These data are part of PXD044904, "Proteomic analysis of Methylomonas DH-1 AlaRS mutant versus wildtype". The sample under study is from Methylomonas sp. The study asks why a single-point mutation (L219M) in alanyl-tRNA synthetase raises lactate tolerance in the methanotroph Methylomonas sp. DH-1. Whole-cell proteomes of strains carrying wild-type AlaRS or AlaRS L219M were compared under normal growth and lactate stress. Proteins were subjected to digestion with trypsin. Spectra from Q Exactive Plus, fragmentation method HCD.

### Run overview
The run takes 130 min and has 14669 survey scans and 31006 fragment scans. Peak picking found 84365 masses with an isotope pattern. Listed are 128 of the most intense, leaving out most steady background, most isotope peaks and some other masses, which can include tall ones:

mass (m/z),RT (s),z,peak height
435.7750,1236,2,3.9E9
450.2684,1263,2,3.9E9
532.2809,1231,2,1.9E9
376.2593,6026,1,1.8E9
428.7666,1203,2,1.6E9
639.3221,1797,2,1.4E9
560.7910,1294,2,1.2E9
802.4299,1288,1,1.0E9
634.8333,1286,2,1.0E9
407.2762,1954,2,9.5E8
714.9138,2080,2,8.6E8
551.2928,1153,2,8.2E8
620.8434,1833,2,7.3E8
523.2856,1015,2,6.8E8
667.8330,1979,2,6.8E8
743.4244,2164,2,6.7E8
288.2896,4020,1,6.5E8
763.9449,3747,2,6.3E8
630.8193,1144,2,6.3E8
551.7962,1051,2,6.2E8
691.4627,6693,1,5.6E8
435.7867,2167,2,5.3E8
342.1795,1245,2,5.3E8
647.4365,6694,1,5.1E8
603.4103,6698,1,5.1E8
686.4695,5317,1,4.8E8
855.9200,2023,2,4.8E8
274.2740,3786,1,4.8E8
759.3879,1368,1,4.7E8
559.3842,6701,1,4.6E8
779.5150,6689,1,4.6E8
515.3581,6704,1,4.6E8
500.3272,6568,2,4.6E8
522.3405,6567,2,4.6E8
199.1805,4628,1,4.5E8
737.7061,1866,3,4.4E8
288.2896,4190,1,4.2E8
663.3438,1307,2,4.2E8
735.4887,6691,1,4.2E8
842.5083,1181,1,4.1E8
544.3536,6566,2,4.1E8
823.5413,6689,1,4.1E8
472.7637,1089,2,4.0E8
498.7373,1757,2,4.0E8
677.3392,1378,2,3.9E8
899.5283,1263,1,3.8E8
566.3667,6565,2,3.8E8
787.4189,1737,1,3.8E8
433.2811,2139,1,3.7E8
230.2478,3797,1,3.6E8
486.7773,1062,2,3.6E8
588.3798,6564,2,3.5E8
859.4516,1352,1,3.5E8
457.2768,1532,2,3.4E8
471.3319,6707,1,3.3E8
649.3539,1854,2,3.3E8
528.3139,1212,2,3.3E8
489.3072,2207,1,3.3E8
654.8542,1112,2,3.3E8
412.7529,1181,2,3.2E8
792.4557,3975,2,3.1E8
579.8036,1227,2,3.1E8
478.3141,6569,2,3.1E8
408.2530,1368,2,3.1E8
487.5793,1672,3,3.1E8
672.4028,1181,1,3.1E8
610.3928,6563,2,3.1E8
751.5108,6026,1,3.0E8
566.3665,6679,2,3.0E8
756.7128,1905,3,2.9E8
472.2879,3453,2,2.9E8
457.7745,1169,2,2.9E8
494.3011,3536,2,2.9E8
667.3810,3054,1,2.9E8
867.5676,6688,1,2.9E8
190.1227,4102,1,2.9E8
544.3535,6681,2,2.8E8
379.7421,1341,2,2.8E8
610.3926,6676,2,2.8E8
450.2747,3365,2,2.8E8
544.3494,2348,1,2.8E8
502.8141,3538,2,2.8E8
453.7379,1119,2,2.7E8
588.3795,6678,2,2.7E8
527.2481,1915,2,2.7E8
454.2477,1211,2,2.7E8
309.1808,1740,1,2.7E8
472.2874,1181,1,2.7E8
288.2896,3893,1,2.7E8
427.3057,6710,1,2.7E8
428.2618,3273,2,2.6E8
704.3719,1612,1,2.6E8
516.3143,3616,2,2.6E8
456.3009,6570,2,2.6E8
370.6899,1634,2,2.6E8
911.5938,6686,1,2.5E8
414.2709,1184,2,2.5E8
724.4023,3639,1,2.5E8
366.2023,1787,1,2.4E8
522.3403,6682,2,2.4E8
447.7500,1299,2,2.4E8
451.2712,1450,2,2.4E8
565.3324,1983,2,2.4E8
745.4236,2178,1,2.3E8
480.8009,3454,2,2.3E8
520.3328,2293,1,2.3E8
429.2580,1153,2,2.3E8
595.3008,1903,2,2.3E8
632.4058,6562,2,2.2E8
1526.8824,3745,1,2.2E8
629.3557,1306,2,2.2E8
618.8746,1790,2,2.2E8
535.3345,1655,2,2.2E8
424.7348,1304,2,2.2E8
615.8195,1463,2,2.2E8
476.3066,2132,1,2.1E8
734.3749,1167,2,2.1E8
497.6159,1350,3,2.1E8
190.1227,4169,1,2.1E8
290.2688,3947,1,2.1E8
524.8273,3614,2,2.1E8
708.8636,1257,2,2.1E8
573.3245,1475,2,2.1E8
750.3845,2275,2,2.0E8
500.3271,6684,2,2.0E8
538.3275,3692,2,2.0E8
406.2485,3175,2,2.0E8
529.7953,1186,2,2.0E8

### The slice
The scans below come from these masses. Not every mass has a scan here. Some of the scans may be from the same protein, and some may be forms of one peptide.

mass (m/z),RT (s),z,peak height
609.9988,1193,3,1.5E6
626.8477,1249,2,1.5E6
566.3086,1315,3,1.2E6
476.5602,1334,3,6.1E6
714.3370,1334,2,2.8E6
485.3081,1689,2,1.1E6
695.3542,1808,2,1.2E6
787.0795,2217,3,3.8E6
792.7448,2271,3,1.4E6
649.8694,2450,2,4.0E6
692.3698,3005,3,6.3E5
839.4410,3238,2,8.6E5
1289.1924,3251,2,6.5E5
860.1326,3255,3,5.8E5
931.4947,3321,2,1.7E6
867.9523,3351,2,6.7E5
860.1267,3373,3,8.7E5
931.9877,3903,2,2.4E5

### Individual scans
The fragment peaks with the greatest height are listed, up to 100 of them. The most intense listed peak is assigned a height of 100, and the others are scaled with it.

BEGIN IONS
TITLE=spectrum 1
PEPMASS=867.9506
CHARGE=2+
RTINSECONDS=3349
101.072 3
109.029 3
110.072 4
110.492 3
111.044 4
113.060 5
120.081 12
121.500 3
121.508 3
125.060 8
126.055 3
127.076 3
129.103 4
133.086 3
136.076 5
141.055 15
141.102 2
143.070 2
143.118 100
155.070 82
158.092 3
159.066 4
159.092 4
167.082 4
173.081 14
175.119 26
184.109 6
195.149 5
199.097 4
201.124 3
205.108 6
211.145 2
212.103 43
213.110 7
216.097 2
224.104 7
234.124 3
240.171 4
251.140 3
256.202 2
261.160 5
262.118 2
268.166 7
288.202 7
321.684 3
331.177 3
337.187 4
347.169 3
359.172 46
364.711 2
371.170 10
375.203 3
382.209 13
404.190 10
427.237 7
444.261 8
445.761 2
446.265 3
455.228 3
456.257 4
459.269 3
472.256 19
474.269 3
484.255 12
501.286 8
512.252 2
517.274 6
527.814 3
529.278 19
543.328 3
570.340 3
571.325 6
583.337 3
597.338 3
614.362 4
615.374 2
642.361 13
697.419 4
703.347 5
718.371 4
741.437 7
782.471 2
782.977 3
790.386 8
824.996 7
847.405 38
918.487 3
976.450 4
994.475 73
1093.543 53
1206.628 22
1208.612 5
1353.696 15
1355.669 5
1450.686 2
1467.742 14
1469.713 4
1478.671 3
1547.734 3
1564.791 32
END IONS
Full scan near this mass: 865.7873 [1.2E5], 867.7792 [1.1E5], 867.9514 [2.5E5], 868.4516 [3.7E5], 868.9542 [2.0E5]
Peak identities: y1 (175.12), y3 (347.17), y4 (404.19), y5 (517.27), y6 (703.35), y7 (790.39), y8 (847.41), y9 (994.48), y10 (1093.54), y11 (1206.63), y12 (1353.70), y13 (1467.74), y14 (1564.79), b2 (268.17), b3 (382.21), b4 (529.28), b5 (642.36), b6 (741.44), y1-NH3 (158.09), b4-NH3 (512.25), a1 (143.12), a2 (240.17), a4 (501.29), internal-PN-CO (184.11), internal-PN (212.10), internal-NF-CO (234.12), internal-FL (261.16), internal-NF (262.12), internal-PNF (359.17), internal-NFL (375.20), internal-PNFL (472.26), internal-NFLV (474.27), internal-PNFLV (571.33), imm F (120.08), imm W (159.09)
Possible identities:
1. [Carbamidomethyl]-IPNFLVFGSWIGGDR (0.85)
Source protein: Phosphoenolpyruvate carboxylase (ppc, A0A177N2X0, Methylomonas koyamae)

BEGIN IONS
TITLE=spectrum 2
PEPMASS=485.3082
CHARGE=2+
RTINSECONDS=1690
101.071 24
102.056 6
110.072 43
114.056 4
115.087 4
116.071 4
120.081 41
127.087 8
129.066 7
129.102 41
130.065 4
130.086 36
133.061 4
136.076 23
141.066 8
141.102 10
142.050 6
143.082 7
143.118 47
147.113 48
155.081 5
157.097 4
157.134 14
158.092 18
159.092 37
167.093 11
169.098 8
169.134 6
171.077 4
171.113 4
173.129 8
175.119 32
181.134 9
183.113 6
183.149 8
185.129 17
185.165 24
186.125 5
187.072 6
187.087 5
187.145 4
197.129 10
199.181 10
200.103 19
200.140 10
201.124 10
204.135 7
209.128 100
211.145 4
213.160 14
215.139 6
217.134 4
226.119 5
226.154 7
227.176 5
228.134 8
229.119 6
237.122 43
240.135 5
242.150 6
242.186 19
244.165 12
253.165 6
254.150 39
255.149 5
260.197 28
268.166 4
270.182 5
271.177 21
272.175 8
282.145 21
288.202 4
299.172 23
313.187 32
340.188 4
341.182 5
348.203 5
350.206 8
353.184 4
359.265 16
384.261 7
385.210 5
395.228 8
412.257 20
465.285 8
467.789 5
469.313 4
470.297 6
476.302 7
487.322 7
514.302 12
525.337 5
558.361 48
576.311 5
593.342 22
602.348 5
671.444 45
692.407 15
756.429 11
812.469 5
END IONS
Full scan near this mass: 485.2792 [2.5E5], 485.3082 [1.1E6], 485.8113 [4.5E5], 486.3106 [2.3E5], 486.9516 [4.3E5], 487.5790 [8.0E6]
Peak identities: y1 (147.11), y2 (260.20), y3 (359.27), y4 (487.32), y4^2+ (244.17), y5 (558.36), y6 (671.44), b2 (299.17), b3 (412.26), y1-H2O (129.10), y1-NH3 (130.09), y2-H2O (242.19), y4-H2O (469.31), y4-NH3 (470.30), b2-NH3 (282.15), b3-NH3 (395.23), b4-H2O (465.29), b5-H2O (593.34), b6-H2O (692.41), a1 (158.09), a2 (271.18), a3 (384.26), p-H2O^2+ (476.30), internal-LAQ (313.19), imm Q (101.07)
Possible identities:
1. [Carbamidomethyl]-QILAQVLK (0.55)
Source protein: Phosphoenolpyruvate carboxylase (ppc, A0A177N2X0, Methylomonas koyamae), if the peptide is right

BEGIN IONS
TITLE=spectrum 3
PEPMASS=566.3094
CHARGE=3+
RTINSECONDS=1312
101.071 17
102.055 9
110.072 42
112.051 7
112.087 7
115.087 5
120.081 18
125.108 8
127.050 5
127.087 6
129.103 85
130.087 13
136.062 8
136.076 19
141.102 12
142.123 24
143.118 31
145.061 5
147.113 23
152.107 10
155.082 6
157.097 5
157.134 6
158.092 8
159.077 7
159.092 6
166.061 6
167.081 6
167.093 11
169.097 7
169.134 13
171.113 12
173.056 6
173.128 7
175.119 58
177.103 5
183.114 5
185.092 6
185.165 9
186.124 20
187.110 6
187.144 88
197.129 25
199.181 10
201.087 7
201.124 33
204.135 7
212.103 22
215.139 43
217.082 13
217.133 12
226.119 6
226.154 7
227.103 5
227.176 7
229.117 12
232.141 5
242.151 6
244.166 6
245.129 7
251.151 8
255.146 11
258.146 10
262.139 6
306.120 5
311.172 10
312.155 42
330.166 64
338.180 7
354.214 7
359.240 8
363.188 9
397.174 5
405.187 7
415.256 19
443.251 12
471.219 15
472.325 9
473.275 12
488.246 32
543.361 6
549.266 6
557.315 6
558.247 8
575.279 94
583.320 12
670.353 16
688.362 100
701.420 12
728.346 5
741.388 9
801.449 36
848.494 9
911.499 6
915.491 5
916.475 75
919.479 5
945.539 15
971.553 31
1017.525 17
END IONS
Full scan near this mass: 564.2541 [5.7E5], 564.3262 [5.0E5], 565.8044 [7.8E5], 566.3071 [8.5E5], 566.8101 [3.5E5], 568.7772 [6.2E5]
Peak identities: y1 (175.12), y3 (359.24), y4 (472.33), y5 (543.36), y9 (971.55), b2 (173.06), y1-NH3 (158.09), a2 (145.06), imm E (102.06), imm R-NH3 (112.09)
Possible identities:
1. DGNPNVKPETTALALR as its M+1 isotope (0.60)
Source protein: Phosphoenolpyruvate carboxylase (ppc, A0A177N2X0, Methylomonas koyamae), if the peptide is right

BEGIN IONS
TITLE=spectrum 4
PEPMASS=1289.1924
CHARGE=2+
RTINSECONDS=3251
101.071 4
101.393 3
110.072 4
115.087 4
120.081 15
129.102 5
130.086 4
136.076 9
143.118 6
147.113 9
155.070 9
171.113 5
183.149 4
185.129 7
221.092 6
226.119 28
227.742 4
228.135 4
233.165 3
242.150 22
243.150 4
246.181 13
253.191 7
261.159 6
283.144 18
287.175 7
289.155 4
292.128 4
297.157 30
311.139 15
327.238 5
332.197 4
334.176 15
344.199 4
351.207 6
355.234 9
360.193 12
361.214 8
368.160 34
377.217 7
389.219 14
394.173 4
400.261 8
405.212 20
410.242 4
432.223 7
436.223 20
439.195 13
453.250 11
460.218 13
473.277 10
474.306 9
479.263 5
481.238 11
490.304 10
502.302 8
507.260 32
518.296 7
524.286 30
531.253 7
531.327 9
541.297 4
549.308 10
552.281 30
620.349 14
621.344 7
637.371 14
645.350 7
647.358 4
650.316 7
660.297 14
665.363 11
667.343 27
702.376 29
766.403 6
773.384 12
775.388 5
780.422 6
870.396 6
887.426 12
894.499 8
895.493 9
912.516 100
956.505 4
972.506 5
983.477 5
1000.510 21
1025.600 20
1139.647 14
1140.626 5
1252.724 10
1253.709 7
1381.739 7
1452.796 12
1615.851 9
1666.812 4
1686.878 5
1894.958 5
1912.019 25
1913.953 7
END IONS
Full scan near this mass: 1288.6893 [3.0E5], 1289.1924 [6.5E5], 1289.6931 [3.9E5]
Peak identities: y1 (147.11), y2 (246.18), y3 (361.21), y6 (645.35), y7 (702.38), y9 (912.52), y10 (1025.60), y11 (1139.65), y12 (1252.72), y14 (1452.80), y15 (1615.85), y16 (1686.88), y18 (1912.02), y18^2+ (956.51), b2 (311.14), b3 (368.16), b4 (481.24), b5 (552.28), b6 (665.36), y1-H2O (129.10), y1-NH3 (130.09), y9-H2O (894.50), y9-NH3 (895.49), y18-NH3 (1894.96), b6-H2O (647.36), a2 (283.14), a4 (453.25), a5 (524.29), a6 (637.37), internal-GLA (242.15), internal-PQA (297.16), internal-YGL (334.18), internal-GLAL (355.23), internal-YGLA (405.21), internal-ALPQ (410.24), internal-PQAY (460.22), internal-PQAYA (531.25), internal-PQAYAE (660.30), imm Q (101.07), imm F (120.08), imm Y (136.08)
Possible identities:
1. FYGLALPQAYAELNLPIGNGIDVK as its M+1 isotope (0.99)
Source protein: Porin (A1507_09110, A0A177NKB6, Methylomonas koyamae)

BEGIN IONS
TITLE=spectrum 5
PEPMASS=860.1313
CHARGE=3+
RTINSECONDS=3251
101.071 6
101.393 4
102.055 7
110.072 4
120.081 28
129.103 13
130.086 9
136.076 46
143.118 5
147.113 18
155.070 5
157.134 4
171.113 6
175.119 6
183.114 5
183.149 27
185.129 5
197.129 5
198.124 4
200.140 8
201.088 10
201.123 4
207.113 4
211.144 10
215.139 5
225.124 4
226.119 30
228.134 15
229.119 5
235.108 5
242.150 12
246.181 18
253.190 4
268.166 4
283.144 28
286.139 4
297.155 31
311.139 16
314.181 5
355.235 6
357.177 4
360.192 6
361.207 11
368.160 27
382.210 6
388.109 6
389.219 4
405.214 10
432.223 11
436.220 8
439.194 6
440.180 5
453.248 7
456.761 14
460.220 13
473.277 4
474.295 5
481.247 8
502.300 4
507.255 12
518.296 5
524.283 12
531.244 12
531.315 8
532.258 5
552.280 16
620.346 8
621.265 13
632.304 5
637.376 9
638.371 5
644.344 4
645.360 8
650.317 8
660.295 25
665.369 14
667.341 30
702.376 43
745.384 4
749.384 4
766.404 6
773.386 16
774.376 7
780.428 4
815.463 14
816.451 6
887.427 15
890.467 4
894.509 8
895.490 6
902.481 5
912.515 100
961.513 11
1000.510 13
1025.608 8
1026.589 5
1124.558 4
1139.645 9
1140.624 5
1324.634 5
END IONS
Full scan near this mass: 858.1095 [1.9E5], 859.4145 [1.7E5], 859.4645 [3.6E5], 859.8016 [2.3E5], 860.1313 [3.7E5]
Peak identities: y1 (147.11), y2 (246.18), y3 (361.21), y4 (474.30), y5 (531.32), y6 (645.36), y7 (702.38), y8 (815.46), y9 (912.52), y9^2+ (456.76), y10 (1025.61), y11 (1139.65), b2 (311.14), b3 (368.16), b4 (481.25), b5 (552.28), b6 (665.37), b8 (890.47), b9 (961.51), y1-H2O (129.10), y1-NH3 (130.09), y6-H2O^2+ (314.18), y9-H2O (894.51), y9-NH3 (895.49), a2 (283.14), a4 (453.25), a5 (524.28), internal-GL-CO (143.12), internal-LA-CO (157.13), internal-GL (171.11), internal-LP-CO (183.15), internal-LA (185.13), internal-PQ-CO (198.12), internal-LN-CO (200.14), internal-AE (201.09), internal-ID-CO (201.12), internal-AY-CO (207.11), internal-LP (211.14), internal-PQ (226.12), internal-LN (228.13), internal-ID (229.12), internal-AY (235.11), internal-GLA (242.15), internal-PIG (268.17), internal-GID (286.14), internal-PQA (297.16), internal-GLAL (355.24), internal-ELN (357.18), internal-PIGN (382.21), internal-YGLA (405.21), internal-PQAY (460.22), internal-PQAYAE (660.30), imm Q (101.07), imm E (102.06), imm F (120.08), imm Y (136.08)
Possible identities:
1. FYGLALPQAYAELNLPIGNGIDVK as its M+2 isotope (0.98)
Source protein: Porin (A1507_09110, A0A177NKB6, Methylomonas koyamae)

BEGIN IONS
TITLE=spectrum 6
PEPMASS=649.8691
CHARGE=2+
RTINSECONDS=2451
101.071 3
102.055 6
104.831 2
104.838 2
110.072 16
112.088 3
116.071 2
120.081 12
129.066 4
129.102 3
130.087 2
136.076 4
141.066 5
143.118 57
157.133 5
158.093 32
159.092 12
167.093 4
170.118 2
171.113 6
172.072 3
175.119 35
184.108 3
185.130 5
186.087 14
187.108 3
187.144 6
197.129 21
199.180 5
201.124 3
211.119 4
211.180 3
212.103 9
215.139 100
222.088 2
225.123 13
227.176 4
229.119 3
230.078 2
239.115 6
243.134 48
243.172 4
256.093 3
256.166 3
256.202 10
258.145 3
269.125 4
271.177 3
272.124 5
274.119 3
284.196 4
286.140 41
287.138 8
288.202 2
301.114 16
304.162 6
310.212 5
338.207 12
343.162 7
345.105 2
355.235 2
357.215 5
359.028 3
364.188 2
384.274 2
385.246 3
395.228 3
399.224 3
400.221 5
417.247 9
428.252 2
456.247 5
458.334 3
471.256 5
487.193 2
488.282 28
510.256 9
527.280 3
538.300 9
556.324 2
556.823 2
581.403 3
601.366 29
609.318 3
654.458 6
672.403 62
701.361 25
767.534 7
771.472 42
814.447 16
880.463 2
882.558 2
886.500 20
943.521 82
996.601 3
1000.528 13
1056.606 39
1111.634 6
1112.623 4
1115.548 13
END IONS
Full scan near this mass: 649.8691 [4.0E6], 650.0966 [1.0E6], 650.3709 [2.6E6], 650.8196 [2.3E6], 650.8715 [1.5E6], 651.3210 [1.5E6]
Peak identities: y1 (175.12), y2 (304.16), y3 (417.25), y4 (488.28), y5 (601.37), y6 (672.40), y7 (771.47), y8 (886.50), y9 (943.52), y10 (1056.61), b2 (243.13), y1-NH3 (158.09), y2-NH3 (287.14), y3-NH3 (400.22), y4-NH3 (471.26), b2-H2O (225.12), b3-H2O (338.21), b4-H2O (395.23), b5-H2O (510.26), b6-H2O (609.32), a1 (102.06), a2 (215.14), internal-LG-CO (143.12), internal-AI-CO (157.13), internal-LG (171.11), internal-AI (185.13), internal-LL-CO (199.18), internal-LL (227.18), internal-AIA (256.17), internal-GDV (272.12), internal-LLG (284.20), internal-LGD (286.14), internal-GDVA (343.16), internal-VAIA (355.24), internal-LLGD (399.22), imm R-NH3 (112.09)
Possible identities:
1. ELLGDVAIALER (0.99)
Source protein: Phosphoenolpyruvate carboxylase (ppc, A0A177N2X0, Methylomonas koyamae)

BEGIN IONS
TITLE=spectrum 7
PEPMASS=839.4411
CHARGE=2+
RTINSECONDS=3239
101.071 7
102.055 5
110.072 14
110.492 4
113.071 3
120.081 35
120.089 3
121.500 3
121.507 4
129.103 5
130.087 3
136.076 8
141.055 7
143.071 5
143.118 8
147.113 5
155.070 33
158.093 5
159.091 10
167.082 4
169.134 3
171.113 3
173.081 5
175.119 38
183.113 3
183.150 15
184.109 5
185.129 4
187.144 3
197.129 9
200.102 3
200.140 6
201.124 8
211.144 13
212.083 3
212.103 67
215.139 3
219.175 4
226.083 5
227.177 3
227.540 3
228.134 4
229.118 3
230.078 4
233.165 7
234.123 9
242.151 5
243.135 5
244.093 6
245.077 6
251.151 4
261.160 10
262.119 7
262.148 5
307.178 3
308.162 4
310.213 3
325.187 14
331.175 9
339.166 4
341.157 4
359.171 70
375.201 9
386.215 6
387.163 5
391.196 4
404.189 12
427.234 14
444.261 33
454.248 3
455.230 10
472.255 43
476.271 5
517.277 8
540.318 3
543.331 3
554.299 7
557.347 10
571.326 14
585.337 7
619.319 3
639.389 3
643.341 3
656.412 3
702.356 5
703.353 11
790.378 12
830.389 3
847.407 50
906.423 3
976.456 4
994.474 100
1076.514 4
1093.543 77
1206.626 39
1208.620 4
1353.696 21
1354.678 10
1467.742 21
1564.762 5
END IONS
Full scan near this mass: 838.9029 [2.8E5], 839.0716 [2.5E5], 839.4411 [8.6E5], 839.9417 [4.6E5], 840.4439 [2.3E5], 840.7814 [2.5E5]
Relative to scan 1, this peptide measures about 57.02 Da lighter. Shared peaks include that scan's y6, y7, y8, y9, y10, y11, y12 and y13. Moved by the same mass: scan 1's b2 to 211.14, b3 to 325.19, b4 to 472.26, b5 to 585.34.
Peak identities: y1 (175.12), y4 (404.19), y5 (517.28), y6 (703.35), y7 (790.38), y8 (847.41), y9 (994.47), y10 (1093.54), y11 (1206.63), y12 (1353.70), y13 (1467.74), b2 (211.14), b3 (325.19), b4 (472.26), b5 (585.34), y1-NH3 (158.09), y4-NH3 (387.16), y9-H2O (976.46), y10-NH3 (1076.51), b3-H2O (307.18), b3-NH3 (308.16), b4-H2O (454.25), b4-NH3 (455.23), a2 (183.15), a4 (444.26), a5 (557.35), internal-IG-CO (143.12), internal-IG (171.11), internal-PN-CO (184.11), internal-PN (212.10), internal-IGG (228.13), internal-GGD (230.08), internal-FL-CO (233.17), internal-NF-CO (234.12), internal-FL (261.16), internal-NF (262.12), internal-PNF (359.17), internal-NFL (375.20), internal-VFGS (391.20), internal-PNFLV (571.33), imm F (120.08), imm W (159.09)
Possible identities:
1. IPNFLVFGSWIGGDR (0.99)
Source protein: Phosphoenolpyruvate carboxylase (ppc, A0A177N2X0, Methylomonas koyamae)

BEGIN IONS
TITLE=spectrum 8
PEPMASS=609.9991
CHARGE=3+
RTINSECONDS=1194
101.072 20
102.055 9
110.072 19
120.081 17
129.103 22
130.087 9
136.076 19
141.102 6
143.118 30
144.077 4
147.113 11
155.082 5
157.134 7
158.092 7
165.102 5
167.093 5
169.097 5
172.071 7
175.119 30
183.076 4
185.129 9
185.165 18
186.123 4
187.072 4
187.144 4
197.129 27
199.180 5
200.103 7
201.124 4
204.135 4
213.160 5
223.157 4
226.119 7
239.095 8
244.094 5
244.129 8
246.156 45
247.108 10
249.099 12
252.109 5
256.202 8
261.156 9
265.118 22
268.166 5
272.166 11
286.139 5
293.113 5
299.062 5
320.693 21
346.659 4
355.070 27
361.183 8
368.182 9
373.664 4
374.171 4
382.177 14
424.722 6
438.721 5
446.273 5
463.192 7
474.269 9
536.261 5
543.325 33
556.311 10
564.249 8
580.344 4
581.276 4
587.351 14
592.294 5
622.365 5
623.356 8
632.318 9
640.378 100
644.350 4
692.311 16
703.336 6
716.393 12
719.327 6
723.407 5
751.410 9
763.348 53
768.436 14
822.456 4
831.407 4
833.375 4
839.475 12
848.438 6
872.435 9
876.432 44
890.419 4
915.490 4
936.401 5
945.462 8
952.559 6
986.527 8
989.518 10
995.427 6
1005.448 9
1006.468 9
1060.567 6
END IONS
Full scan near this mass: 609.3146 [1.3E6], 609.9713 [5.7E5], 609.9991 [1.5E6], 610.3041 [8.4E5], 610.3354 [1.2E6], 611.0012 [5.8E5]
Peak identities: y1 (175.12), y4 (446.27), y5 (543.33), y5^2+ (272.17), y6 (640.38), y6^2+ (320.69), y7 (768.44), y8 (839.48), y9 (952.56), b2 (172.07), b6 (564.25), b7 (692.31), b7^2+ (346.66), b8 (763.35), b8^2+ (382.18), b9 (876.43), b9^2+ (438.72), b10 (989.52), y1-NH3 (158.09), y6-H2O (622.37), y6-NH3 (623.36), y7-NH3 (751.41), b8-NH3^2+ (373.66), a2 (144.08), a6 (536.26), a9 (848.44), internal-PA-CO (141.10), internal-GP (155.08), internal-AI-CO (157.13), internal-PA (169.10), internal-AI (185.13), internal-QA (200.10), internal-TV (201.12), internal-QP (226.12), imm Q (101.07), imm H (110.07)
Possible identities:
1. [Carbamidomethyl]-GGGPTHQAILAQPPATVR (0.45)
2. GGGPTH[Carbamidomethyl]QAILAQPPATVR (0.25)
Same sequence; the site is what is uncertain.
Source protein: Phosphoenolpyruvate carboxylase (ppc, A0A177N2X0, Methylomonas koyamae), if the peptide is right

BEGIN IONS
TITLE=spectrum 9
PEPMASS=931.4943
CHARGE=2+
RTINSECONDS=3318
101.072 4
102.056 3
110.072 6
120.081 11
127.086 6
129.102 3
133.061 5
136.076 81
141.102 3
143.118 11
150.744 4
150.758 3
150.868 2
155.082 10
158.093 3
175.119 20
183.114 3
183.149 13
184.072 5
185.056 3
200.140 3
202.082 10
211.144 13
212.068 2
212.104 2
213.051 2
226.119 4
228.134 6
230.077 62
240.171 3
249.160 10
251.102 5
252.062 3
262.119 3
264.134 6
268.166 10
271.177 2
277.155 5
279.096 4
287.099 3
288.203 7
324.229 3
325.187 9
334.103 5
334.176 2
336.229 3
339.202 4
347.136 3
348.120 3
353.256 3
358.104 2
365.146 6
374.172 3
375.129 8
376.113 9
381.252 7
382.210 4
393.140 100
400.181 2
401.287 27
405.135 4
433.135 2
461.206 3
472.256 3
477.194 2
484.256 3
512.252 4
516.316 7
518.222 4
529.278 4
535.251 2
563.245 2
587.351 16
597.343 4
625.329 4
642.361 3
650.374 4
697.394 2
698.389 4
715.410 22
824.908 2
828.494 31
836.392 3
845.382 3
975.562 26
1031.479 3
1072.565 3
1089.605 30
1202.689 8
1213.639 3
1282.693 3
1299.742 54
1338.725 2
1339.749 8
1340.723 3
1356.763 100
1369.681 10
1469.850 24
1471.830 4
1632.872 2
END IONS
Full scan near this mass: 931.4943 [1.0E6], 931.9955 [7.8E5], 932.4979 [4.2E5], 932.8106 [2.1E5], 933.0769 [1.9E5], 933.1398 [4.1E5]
Peak identities: y1 (175.12), y2 (288.20), y3 (401.29), y4 (516.32), y5 (587.35), y6 (715.41), y7 (828.49), y8 (975.56), y9 (1089.61), y10 (1202.69), y11 (1299.74), y11^2+ (650.37), y12 (1356.76), y13 (1469.85), b2 (230.08), b3 (393.14), b5 (563.25), y1-NH3 (158.09), y2-NH3 (271.18), y6-H2O (697.39), y6-NH3 (698.39), y12-NH3 (1339.75), b2-H2O (212.07), b2-NH3 (213.05), b3-H2O (375.13), b3-NH3 (376.11), a2 (202.08), a3 (365.15), a5 (535.25), internal-GP-CO (127.09), internal-GP (155.08), internal-PL-CO (183.15), internal-LN-CO (200.14), internal-PL (211.14), internal-LN (228.13), internal-YL-CO (249.16), internal-DY-CO (251.10), internal-NF (262.12), internal-LGP (268.17), internal-YL (277.16), internal-DY (279.10), internal-PLN (325.19), internal-YLG (334.18), internal-LGPL (381.25), internal-GPLN (382.21), internal-PLNF (472.26), imm Q (101.07), imm F (120.08), imm Y (136.08)
Possible identities:
1. NDYLGPLNFLQADLLR (0.99)
Source protein: Phosphoenolpyruvate carboxylase (ppc, A0A177N2X0, Methylomonas koyamae)

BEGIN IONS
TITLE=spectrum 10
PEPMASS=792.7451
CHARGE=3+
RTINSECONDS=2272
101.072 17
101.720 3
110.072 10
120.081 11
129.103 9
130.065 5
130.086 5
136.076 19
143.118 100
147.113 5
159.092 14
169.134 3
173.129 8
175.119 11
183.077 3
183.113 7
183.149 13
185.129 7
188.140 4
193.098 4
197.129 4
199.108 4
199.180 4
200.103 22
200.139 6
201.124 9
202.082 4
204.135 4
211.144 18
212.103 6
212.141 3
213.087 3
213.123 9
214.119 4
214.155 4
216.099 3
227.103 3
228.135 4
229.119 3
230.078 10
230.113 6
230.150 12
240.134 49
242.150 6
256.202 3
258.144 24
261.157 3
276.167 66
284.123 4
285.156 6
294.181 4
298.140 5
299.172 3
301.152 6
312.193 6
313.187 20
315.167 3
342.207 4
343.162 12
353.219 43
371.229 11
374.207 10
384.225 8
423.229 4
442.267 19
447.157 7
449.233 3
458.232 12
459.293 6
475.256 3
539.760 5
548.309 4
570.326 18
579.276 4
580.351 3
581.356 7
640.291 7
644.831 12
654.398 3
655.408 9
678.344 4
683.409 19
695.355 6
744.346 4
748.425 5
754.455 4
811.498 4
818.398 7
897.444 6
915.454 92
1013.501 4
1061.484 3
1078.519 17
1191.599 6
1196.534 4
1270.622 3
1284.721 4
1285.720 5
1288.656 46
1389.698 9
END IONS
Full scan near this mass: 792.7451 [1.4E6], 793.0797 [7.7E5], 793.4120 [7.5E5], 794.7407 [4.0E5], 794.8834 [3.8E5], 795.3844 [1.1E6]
Peak identities: no assignments
Possible identities: no peptide assigned

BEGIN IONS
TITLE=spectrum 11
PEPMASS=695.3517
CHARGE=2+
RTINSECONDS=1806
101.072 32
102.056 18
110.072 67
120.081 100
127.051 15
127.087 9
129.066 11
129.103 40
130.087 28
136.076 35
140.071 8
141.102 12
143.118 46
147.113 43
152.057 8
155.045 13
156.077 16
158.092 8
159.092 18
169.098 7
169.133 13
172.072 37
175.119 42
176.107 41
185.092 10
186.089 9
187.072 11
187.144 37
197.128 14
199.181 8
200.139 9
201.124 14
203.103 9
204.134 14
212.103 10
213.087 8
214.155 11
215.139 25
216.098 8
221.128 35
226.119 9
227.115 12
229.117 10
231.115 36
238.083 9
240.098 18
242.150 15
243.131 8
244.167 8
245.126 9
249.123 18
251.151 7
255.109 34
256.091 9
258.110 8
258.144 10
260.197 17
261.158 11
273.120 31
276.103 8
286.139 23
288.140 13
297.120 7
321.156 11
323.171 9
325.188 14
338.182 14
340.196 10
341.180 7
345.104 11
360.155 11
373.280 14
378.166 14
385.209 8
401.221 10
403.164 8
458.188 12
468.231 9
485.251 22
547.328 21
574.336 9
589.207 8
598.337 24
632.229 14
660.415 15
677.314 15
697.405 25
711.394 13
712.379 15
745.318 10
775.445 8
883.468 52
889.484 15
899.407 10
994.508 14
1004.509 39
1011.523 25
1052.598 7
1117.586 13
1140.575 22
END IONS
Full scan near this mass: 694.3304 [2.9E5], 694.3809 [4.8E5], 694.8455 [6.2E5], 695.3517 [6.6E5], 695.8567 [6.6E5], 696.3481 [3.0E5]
Peak identities: y1 (175.12), y2 (338.18), y3 (485.25), y4 (598.34), y5 (697.41), y7 (883.47), y8 (1011.52), y9 (1140.58), b2 (249.12), b3 (378.17), y1-NH3 (158.09), y2-NH3 (321.16), y8-NH3 (994.51), b2-H2O (231.12), b3-H2O (360.16), a2 (221.13), internal-GEV (286.14), imm Q (101.07), imm E (102.06), imm F (120.08), imm Y (136.08)
Possible identities:
1. FTEQGEVLFYR as its M+1 isotope (0.90)
Source protein: Phosphoenolpyruvate carboxylase (ppc, A0A177N2X0, Methylomonas koyamae)

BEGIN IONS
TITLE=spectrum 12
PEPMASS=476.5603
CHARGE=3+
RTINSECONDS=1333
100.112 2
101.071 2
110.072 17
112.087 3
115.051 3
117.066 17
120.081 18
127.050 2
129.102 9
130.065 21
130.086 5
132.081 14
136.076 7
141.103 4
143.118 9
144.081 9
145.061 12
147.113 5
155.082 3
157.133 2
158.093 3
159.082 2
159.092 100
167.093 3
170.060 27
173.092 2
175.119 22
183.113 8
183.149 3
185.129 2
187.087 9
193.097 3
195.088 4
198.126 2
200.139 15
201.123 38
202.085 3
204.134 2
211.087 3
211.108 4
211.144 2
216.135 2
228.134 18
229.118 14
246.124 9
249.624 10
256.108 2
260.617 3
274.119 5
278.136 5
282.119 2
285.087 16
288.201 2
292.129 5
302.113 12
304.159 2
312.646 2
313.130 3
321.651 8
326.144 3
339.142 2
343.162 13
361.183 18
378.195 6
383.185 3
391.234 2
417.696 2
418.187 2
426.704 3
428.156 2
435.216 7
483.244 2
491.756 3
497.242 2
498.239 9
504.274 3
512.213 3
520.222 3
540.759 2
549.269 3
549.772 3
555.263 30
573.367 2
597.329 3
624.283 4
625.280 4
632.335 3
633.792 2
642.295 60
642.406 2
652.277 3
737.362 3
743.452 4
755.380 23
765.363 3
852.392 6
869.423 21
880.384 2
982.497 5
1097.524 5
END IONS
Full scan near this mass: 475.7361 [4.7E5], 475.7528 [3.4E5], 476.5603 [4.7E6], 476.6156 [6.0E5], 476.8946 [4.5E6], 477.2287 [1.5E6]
Peak identities: y1 (175.12), y2 (304.16), y3 (361.18), y4 (498.24), y4^2+ (249.62), y5 (555.26), y5^2+ (278.14), y6 (642.30), y6^2+ (321.65), y7 (755.38), y7^2+ (378.20), y8 (869.42), y8^2+ (435.22), y9 (982.50), y9^2+ (491.76), y10 (1097.52), y10^2+ (549.27), b2 (145.06), y1-NH3 (158.09), y6-H2O (624.28), y6-H2O^2+ (312.65), y7-H2O (737.36), y8-NH3 (852.39), y8-NH3^2+ (426.70), y9-NH3^2+ (483.24), y10-NH3^2+ (540.76), y11-NH3^2+ (633.79), b2-H2O (127.05), b3-H2O (313.13), b4-H2O (428.16), a2 (117.07), internal-GH-CO (167.09), internal-LS-H2O (183.11), internal-GH (195.09), internal-LN-CO (200.14), internal-LS (201.12), internal-LN (228.13), internal-DL (229.12), internal-SW-CO (246.12), internal-SW-H2O (256.11), internal-SW (274.12), internal-SGH (282.12), internal-WD (302.11), internal-SGHG (339.14), internal-DLN (343.16), imm H (110.07), imm R-NH3 (112.09), imm W (159.09), y10^2+ 13C (549.77)
Possible identities:
1. GSWDLNLSGHGER (0.99)
Source protein: Porin (A1507_09110, A0A177NKB6, Methylomonas koyamae)

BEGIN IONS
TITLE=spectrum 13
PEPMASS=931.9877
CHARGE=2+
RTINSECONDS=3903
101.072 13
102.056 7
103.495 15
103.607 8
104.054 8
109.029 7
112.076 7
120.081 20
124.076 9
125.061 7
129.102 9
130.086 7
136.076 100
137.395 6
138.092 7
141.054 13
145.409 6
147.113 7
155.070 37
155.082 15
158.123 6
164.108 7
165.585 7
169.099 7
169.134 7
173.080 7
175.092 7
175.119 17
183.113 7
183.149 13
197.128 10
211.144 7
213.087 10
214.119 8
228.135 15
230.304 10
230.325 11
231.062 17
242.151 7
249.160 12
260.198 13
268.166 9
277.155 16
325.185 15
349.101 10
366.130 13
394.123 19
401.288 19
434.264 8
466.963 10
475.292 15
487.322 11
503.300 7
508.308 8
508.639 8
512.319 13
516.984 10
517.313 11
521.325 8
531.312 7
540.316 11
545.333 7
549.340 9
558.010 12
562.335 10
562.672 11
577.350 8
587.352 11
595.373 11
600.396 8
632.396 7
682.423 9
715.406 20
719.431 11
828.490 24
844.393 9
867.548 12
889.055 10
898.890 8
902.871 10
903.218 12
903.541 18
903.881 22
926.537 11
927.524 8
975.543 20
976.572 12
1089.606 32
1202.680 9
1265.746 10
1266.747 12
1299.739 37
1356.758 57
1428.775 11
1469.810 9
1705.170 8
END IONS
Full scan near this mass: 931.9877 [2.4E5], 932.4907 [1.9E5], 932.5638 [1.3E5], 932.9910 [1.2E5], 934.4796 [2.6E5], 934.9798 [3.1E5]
Relative to scan 9, the neutral mass is about 0.99 Da heavier. The peaks in common include scan 9's y5, y6, y7, y8, y9, y10, y11 and y12. Moved by the same mass: that scan's b2 to 231.06, b3 to 394.12.
Peak identities: y1 (175.12), y3 (401.29), y5 (587.35), y6 (715.41), y7 (828.49), y8 (975.54), y9 (1089.61), y10 (1202.68), y11 (1299.74), y12 (1356.76), b2 (231.06), b3 (394.12), a3 (366.13), internal-LGP (268.17), internal-PLN (325.19), imm Q (101.07), imm F (120.08), imm Y (136.08)
Possible identities:
1. N[Deamidated]DYLGPLNFLQADLLR (0.90)
Source protein: Phosphoenolpyruvate carboxylase (ppc, A0A177N2X0, Methylomonas koyamae)

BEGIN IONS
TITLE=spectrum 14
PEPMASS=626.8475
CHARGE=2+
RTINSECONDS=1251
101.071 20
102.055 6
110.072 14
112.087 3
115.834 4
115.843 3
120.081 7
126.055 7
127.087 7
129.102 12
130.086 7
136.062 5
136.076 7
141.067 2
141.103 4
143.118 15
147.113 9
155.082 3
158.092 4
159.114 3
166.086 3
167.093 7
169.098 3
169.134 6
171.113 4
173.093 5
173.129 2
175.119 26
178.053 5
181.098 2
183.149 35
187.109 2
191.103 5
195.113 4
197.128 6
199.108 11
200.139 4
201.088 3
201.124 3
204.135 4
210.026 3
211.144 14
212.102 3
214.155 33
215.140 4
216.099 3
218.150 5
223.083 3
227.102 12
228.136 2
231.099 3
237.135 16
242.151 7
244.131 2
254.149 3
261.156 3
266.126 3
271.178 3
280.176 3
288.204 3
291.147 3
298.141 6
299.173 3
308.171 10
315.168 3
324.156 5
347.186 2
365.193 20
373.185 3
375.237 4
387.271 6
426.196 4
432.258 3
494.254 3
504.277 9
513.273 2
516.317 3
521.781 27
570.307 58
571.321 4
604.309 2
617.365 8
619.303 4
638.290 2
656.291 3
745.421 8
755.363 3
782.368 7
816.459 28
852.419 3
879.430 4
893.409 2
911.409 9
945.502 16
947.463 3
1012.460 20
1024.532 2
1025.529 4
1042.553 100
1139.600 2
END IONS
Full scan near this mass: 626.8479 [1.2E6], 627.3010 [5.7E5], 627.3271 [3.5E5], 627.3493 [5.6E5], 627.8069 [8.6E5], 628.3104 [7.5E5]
Peak identities: y1 (175.12), y2 (288.20), y3 (387.27), y4 (516.32), y5 (617.37), y6 (745.42), y7 (816.46), y8 (945.50), y9 (1042.55), y9^2+ (521.78), y10 (1139.60), y10^2+ (570.31), b2 (211.14), y1-NH3 (158.09), y2-NH3 (271.18), y9-NH3 (1025.53), b6-NH3 (619.30), a2 (183.15), internal-EA-CO (173.09), internal-PP (195.11), internal-PE-CO (199.11), internal-EA (201.09), internal-PE (227.10), internal-TE (231.10), internal-PEA (298.14), internal-PPE (324.16), internal-PEAQ (426.20), internal-PEAQTE (656.29), imm Q (101.07), imm E (102.06), imm R-NH3 (112.09)
Possible identities:
1. LPPEAQTEVIR (0.99)
Source protein: Phosphoenolpyruvate carboxylase (ppc, A0A177N2X0, Methylomonas koyamae)

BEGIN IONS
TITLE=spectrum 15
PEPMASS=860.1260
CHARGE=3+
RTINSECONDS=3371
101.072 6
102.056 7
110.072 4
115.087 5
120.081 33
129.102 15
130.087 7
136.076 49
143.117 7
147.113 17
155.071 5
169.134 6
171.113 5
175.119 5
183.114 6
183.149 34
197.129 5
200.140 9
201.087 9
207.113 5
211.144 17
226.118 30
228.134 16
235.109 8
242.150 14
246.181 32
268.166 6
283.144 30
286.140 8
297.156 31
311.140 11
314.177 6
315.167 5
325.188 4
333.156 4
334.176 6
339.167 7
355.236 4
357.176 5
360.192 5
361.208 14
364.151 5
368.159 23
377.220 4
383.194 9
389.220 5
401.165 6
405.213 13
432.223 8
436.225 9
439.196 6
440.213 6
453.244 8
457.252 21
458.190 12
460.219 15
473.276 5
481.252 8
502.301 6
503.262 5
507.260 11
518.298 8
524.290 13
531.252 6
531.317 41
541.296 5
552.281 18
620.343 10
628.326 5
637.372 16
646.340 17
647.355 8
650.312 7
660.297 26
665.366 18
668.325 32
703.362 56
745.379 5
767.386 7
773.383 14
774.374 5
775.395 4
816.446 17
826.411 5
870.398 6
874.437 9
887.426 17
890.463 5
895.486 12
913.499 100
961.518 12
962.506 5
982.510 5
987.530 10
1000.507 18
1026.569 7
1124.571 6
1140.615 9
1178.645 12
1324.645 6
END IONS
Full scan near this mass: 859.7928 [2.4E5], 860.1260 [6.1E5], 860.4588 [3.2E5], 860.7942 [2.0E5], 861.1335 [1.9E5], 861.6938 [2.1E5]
Peak identities: y1 (147.11), y2 (246.18), y3 (361.21), y5 (531.32), y6 (646.34), y7 (703.36), y8 (816.45), y9 (913.50), y9^2+ (457.25), y10 (1026.57), y11 (1140.62), b2 (311.14), b3 (368.16), b4 (481.25), b5 (552.28), b6 (665.37), b8 (890.46), b9 (961.52), b10 (1124.57), b12 (1324.65), y1-H2O (129.10), y1-NH3 (130.09), y6-H2O (628.33), y9-H2O (895.49), b6-H2O (647.36), a2 (283.14), a5 (524.29), a6 (637.37), internal-GL-CO (143.12), internal-GL (171.11), internal-LP-CO (183.15), internal-LN-CO (200.14), internal-AE (201.09), internal-AY-CO (207.11), internal-LP (211.14), internal-PQ (226.12), internal-LN (228.13), internal-AY (235.11), internal-GLA (242.15), internal-PIG (268.17), internal-IGN[Deamidated] (286.14), internal-PQA (297.16), internal-NLP (325.19), internal-YGL (334.18), internal-ELN-H2O (339.17), internal-GLAL (355.24), internal-ELN (357.18), internal-YAE (364.15), internal-PIGN[Deamidated] (383.19), internal-N[Deamidated]GID (401.17), internal-YGLA (405.21), internal-PIGN[Deamidated]G (440.21), internal-PQAY (460.22), internal-PQAYA (531.25), internal-PQAYAE (660.30), imm Q (101.07), imm E (102.06), imm F (120.08), imm Y (136.08)
Possible identities:
1. FYGLALPQAYAELNLPIGN[Deamidated]GIDVK as its M+1 isotope (0.90)
Source protein: Porin (A1507_09110, A0A177NKB6, Methylomonas koyamae)

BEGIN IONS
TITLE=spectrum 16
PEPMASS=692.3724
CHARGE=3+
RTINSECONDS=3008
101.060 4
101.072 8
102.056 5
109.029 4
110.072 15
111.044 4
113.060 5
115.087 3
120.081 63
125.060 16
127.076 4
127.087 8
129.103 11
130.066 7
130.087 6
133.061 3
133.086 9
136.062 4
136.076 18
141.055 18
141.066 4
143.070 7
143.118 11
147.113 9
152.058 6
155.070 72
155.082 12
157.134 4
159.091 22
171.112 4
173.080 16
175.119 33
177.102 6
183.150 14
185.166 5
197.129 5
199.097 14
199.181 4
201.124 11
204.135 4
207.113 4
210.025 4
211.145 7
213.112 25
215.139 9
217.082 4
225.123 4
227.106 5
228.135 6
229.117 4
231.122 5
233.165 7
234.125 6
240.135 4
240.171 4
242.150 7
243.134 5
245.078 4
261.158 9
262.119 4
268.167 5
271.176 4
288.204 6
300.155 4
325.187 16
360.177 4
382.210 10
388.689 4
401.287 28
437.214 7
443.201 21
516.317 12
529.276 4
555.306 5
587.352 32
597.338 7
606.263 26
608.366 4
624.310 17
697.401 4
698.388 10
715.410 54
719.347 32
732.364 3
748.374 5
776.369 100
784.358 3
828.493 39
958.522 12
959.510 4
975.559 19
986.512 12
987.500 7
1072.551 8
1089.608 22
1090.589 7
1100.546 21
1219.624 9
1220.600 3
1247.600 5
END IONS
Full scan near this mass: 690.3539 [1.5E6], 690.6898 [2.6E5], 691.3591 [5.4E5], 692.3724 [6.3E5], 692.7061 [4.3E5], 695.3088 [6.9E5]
Peak identities: y1 (175.12), y2 (288.20), y3 (401.29), y4 (516.32), y5 (587.35), y6 (715.41), y7 (828.49), y8 (975.56), y9 (1089.61), b3 (443.20), b4 (606.26), b5 (719.35), b5^2+ (360.18), b6 (776.37), b6^2+ (388.69), b7^2+ (437.21), b8 (986.51), b9 (1100.55), b10^2+ (624.31), y2-NH3 (271.18), y6-H2O (697.40), y6-NH3 (698.39), a6 (748.37), a9 (1072.55), internal-GP-CO (127.09), internal-LG-CO (143.12), internal-GP (155.08), internal-LG (171.11), internal-PL-CO (183.15), internal-DL-CO (201.12), internal-PL (211.15), internal-LN (228.14), internal-DL (229.12), internal-FL-CO (233.17), internal-NF-CO (234.13), internal-LQ (242.15), internal-FL (261.16), internal-NF (262.12), internal-LGP (268.17), internal-ADL (300.16), internal-PLN (325.19), internal-GPLN (382.21), imm Q (101.07), imm F (120.08), imm Y (136.08)
Possible identities:
1. [Carbamidomethyl]-RNDYLGPLNFLQADLLR (0.45)
2. RND[Carbamidomethyl]YLGPLNFLQADLLR (0.15)
Same sequence; the site is what is uncertain.
Source protein: Phosphoenolpyruvate carboxylase (ppc, A0A177N2X0, Methylomonas koyamae), if the peptide is right

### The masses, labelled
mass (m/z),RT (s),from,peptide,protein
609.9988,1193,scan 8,[Carbamidomethyl]-GGGPTHQAILAQPPATVR (only a guess),"ppc, if the peptide is right"
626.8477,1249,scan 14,LPPEAQTEVIR,ppc
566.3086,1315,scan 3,DGNPNVKPETTALALR as its M+1 isotope (uncertain),"ppc, if the peptide is right"
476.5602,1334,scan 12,GSWDLNLSGHGER,Porin (A0A177NKB6)
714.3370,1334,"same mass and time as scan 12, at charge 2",GSWDLNLSGHGER,Porin (A0A177NKB6)
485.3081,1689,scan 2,[Carbamidomethyl]-QILAQVLK (uncertain),"ppc, if the peptide is right"
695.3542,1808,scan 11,FTEQGEVLFYR as its M+1 isotope,ppc
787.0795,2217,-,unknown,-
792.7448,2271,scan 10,unknown,-
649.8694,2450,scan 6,ELLGDVAIALER,ppc
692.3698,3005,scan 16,[Carbamidomethyl]-RNDYLGPLNFLQADLLR (only a guess),"ppc, if the peptide is right"
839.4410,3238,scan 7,IPNFLVFGSWIGGDR,ppc
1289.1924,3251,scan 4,FYGLALPQAYAELNLPIGNGIDVK as its M+1 isotope,Porin (A0A177NKB6)
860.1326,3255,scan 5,FYGLALPQAYAELNLPIGNGIDVK as its M+2 isotope,Porin (A0A177NKB6)
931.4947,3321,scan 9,NDYLGPLNFLQADLLR,ppc
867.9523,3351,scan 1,[Carbamidomethyl]-IPNFLVFGSWIGGDR,ppc
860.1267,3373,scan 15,FYGLALPQAYAELNLPIGN[Deamidated]GIDVK as its M+1 isotope,Porin (A0A177NKB6)
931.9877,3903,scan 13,N[Deamidated]DYLGPLNFLQADLLR,ppc

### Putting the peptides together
- Scans 1, 6, 7, 9, 11, 13 and 14: 5 peptides of Phosphoenolpyruvate carboxylase (ppc, A0A177N2X0, Methylomonas koyamae). These scans cover residues 68-78, 250-264, 323-334, 654-664 and 884-899 of its 932 residues. Scans 2, 3, 8 and 16 may belong here too.
- Scans 4, 5, 12 and 15: 2 peptides of Porin (A1507_09110, A0A177NKB6, Methylomonas koyamae). These scans cover residues 141-177 of its 447 residues.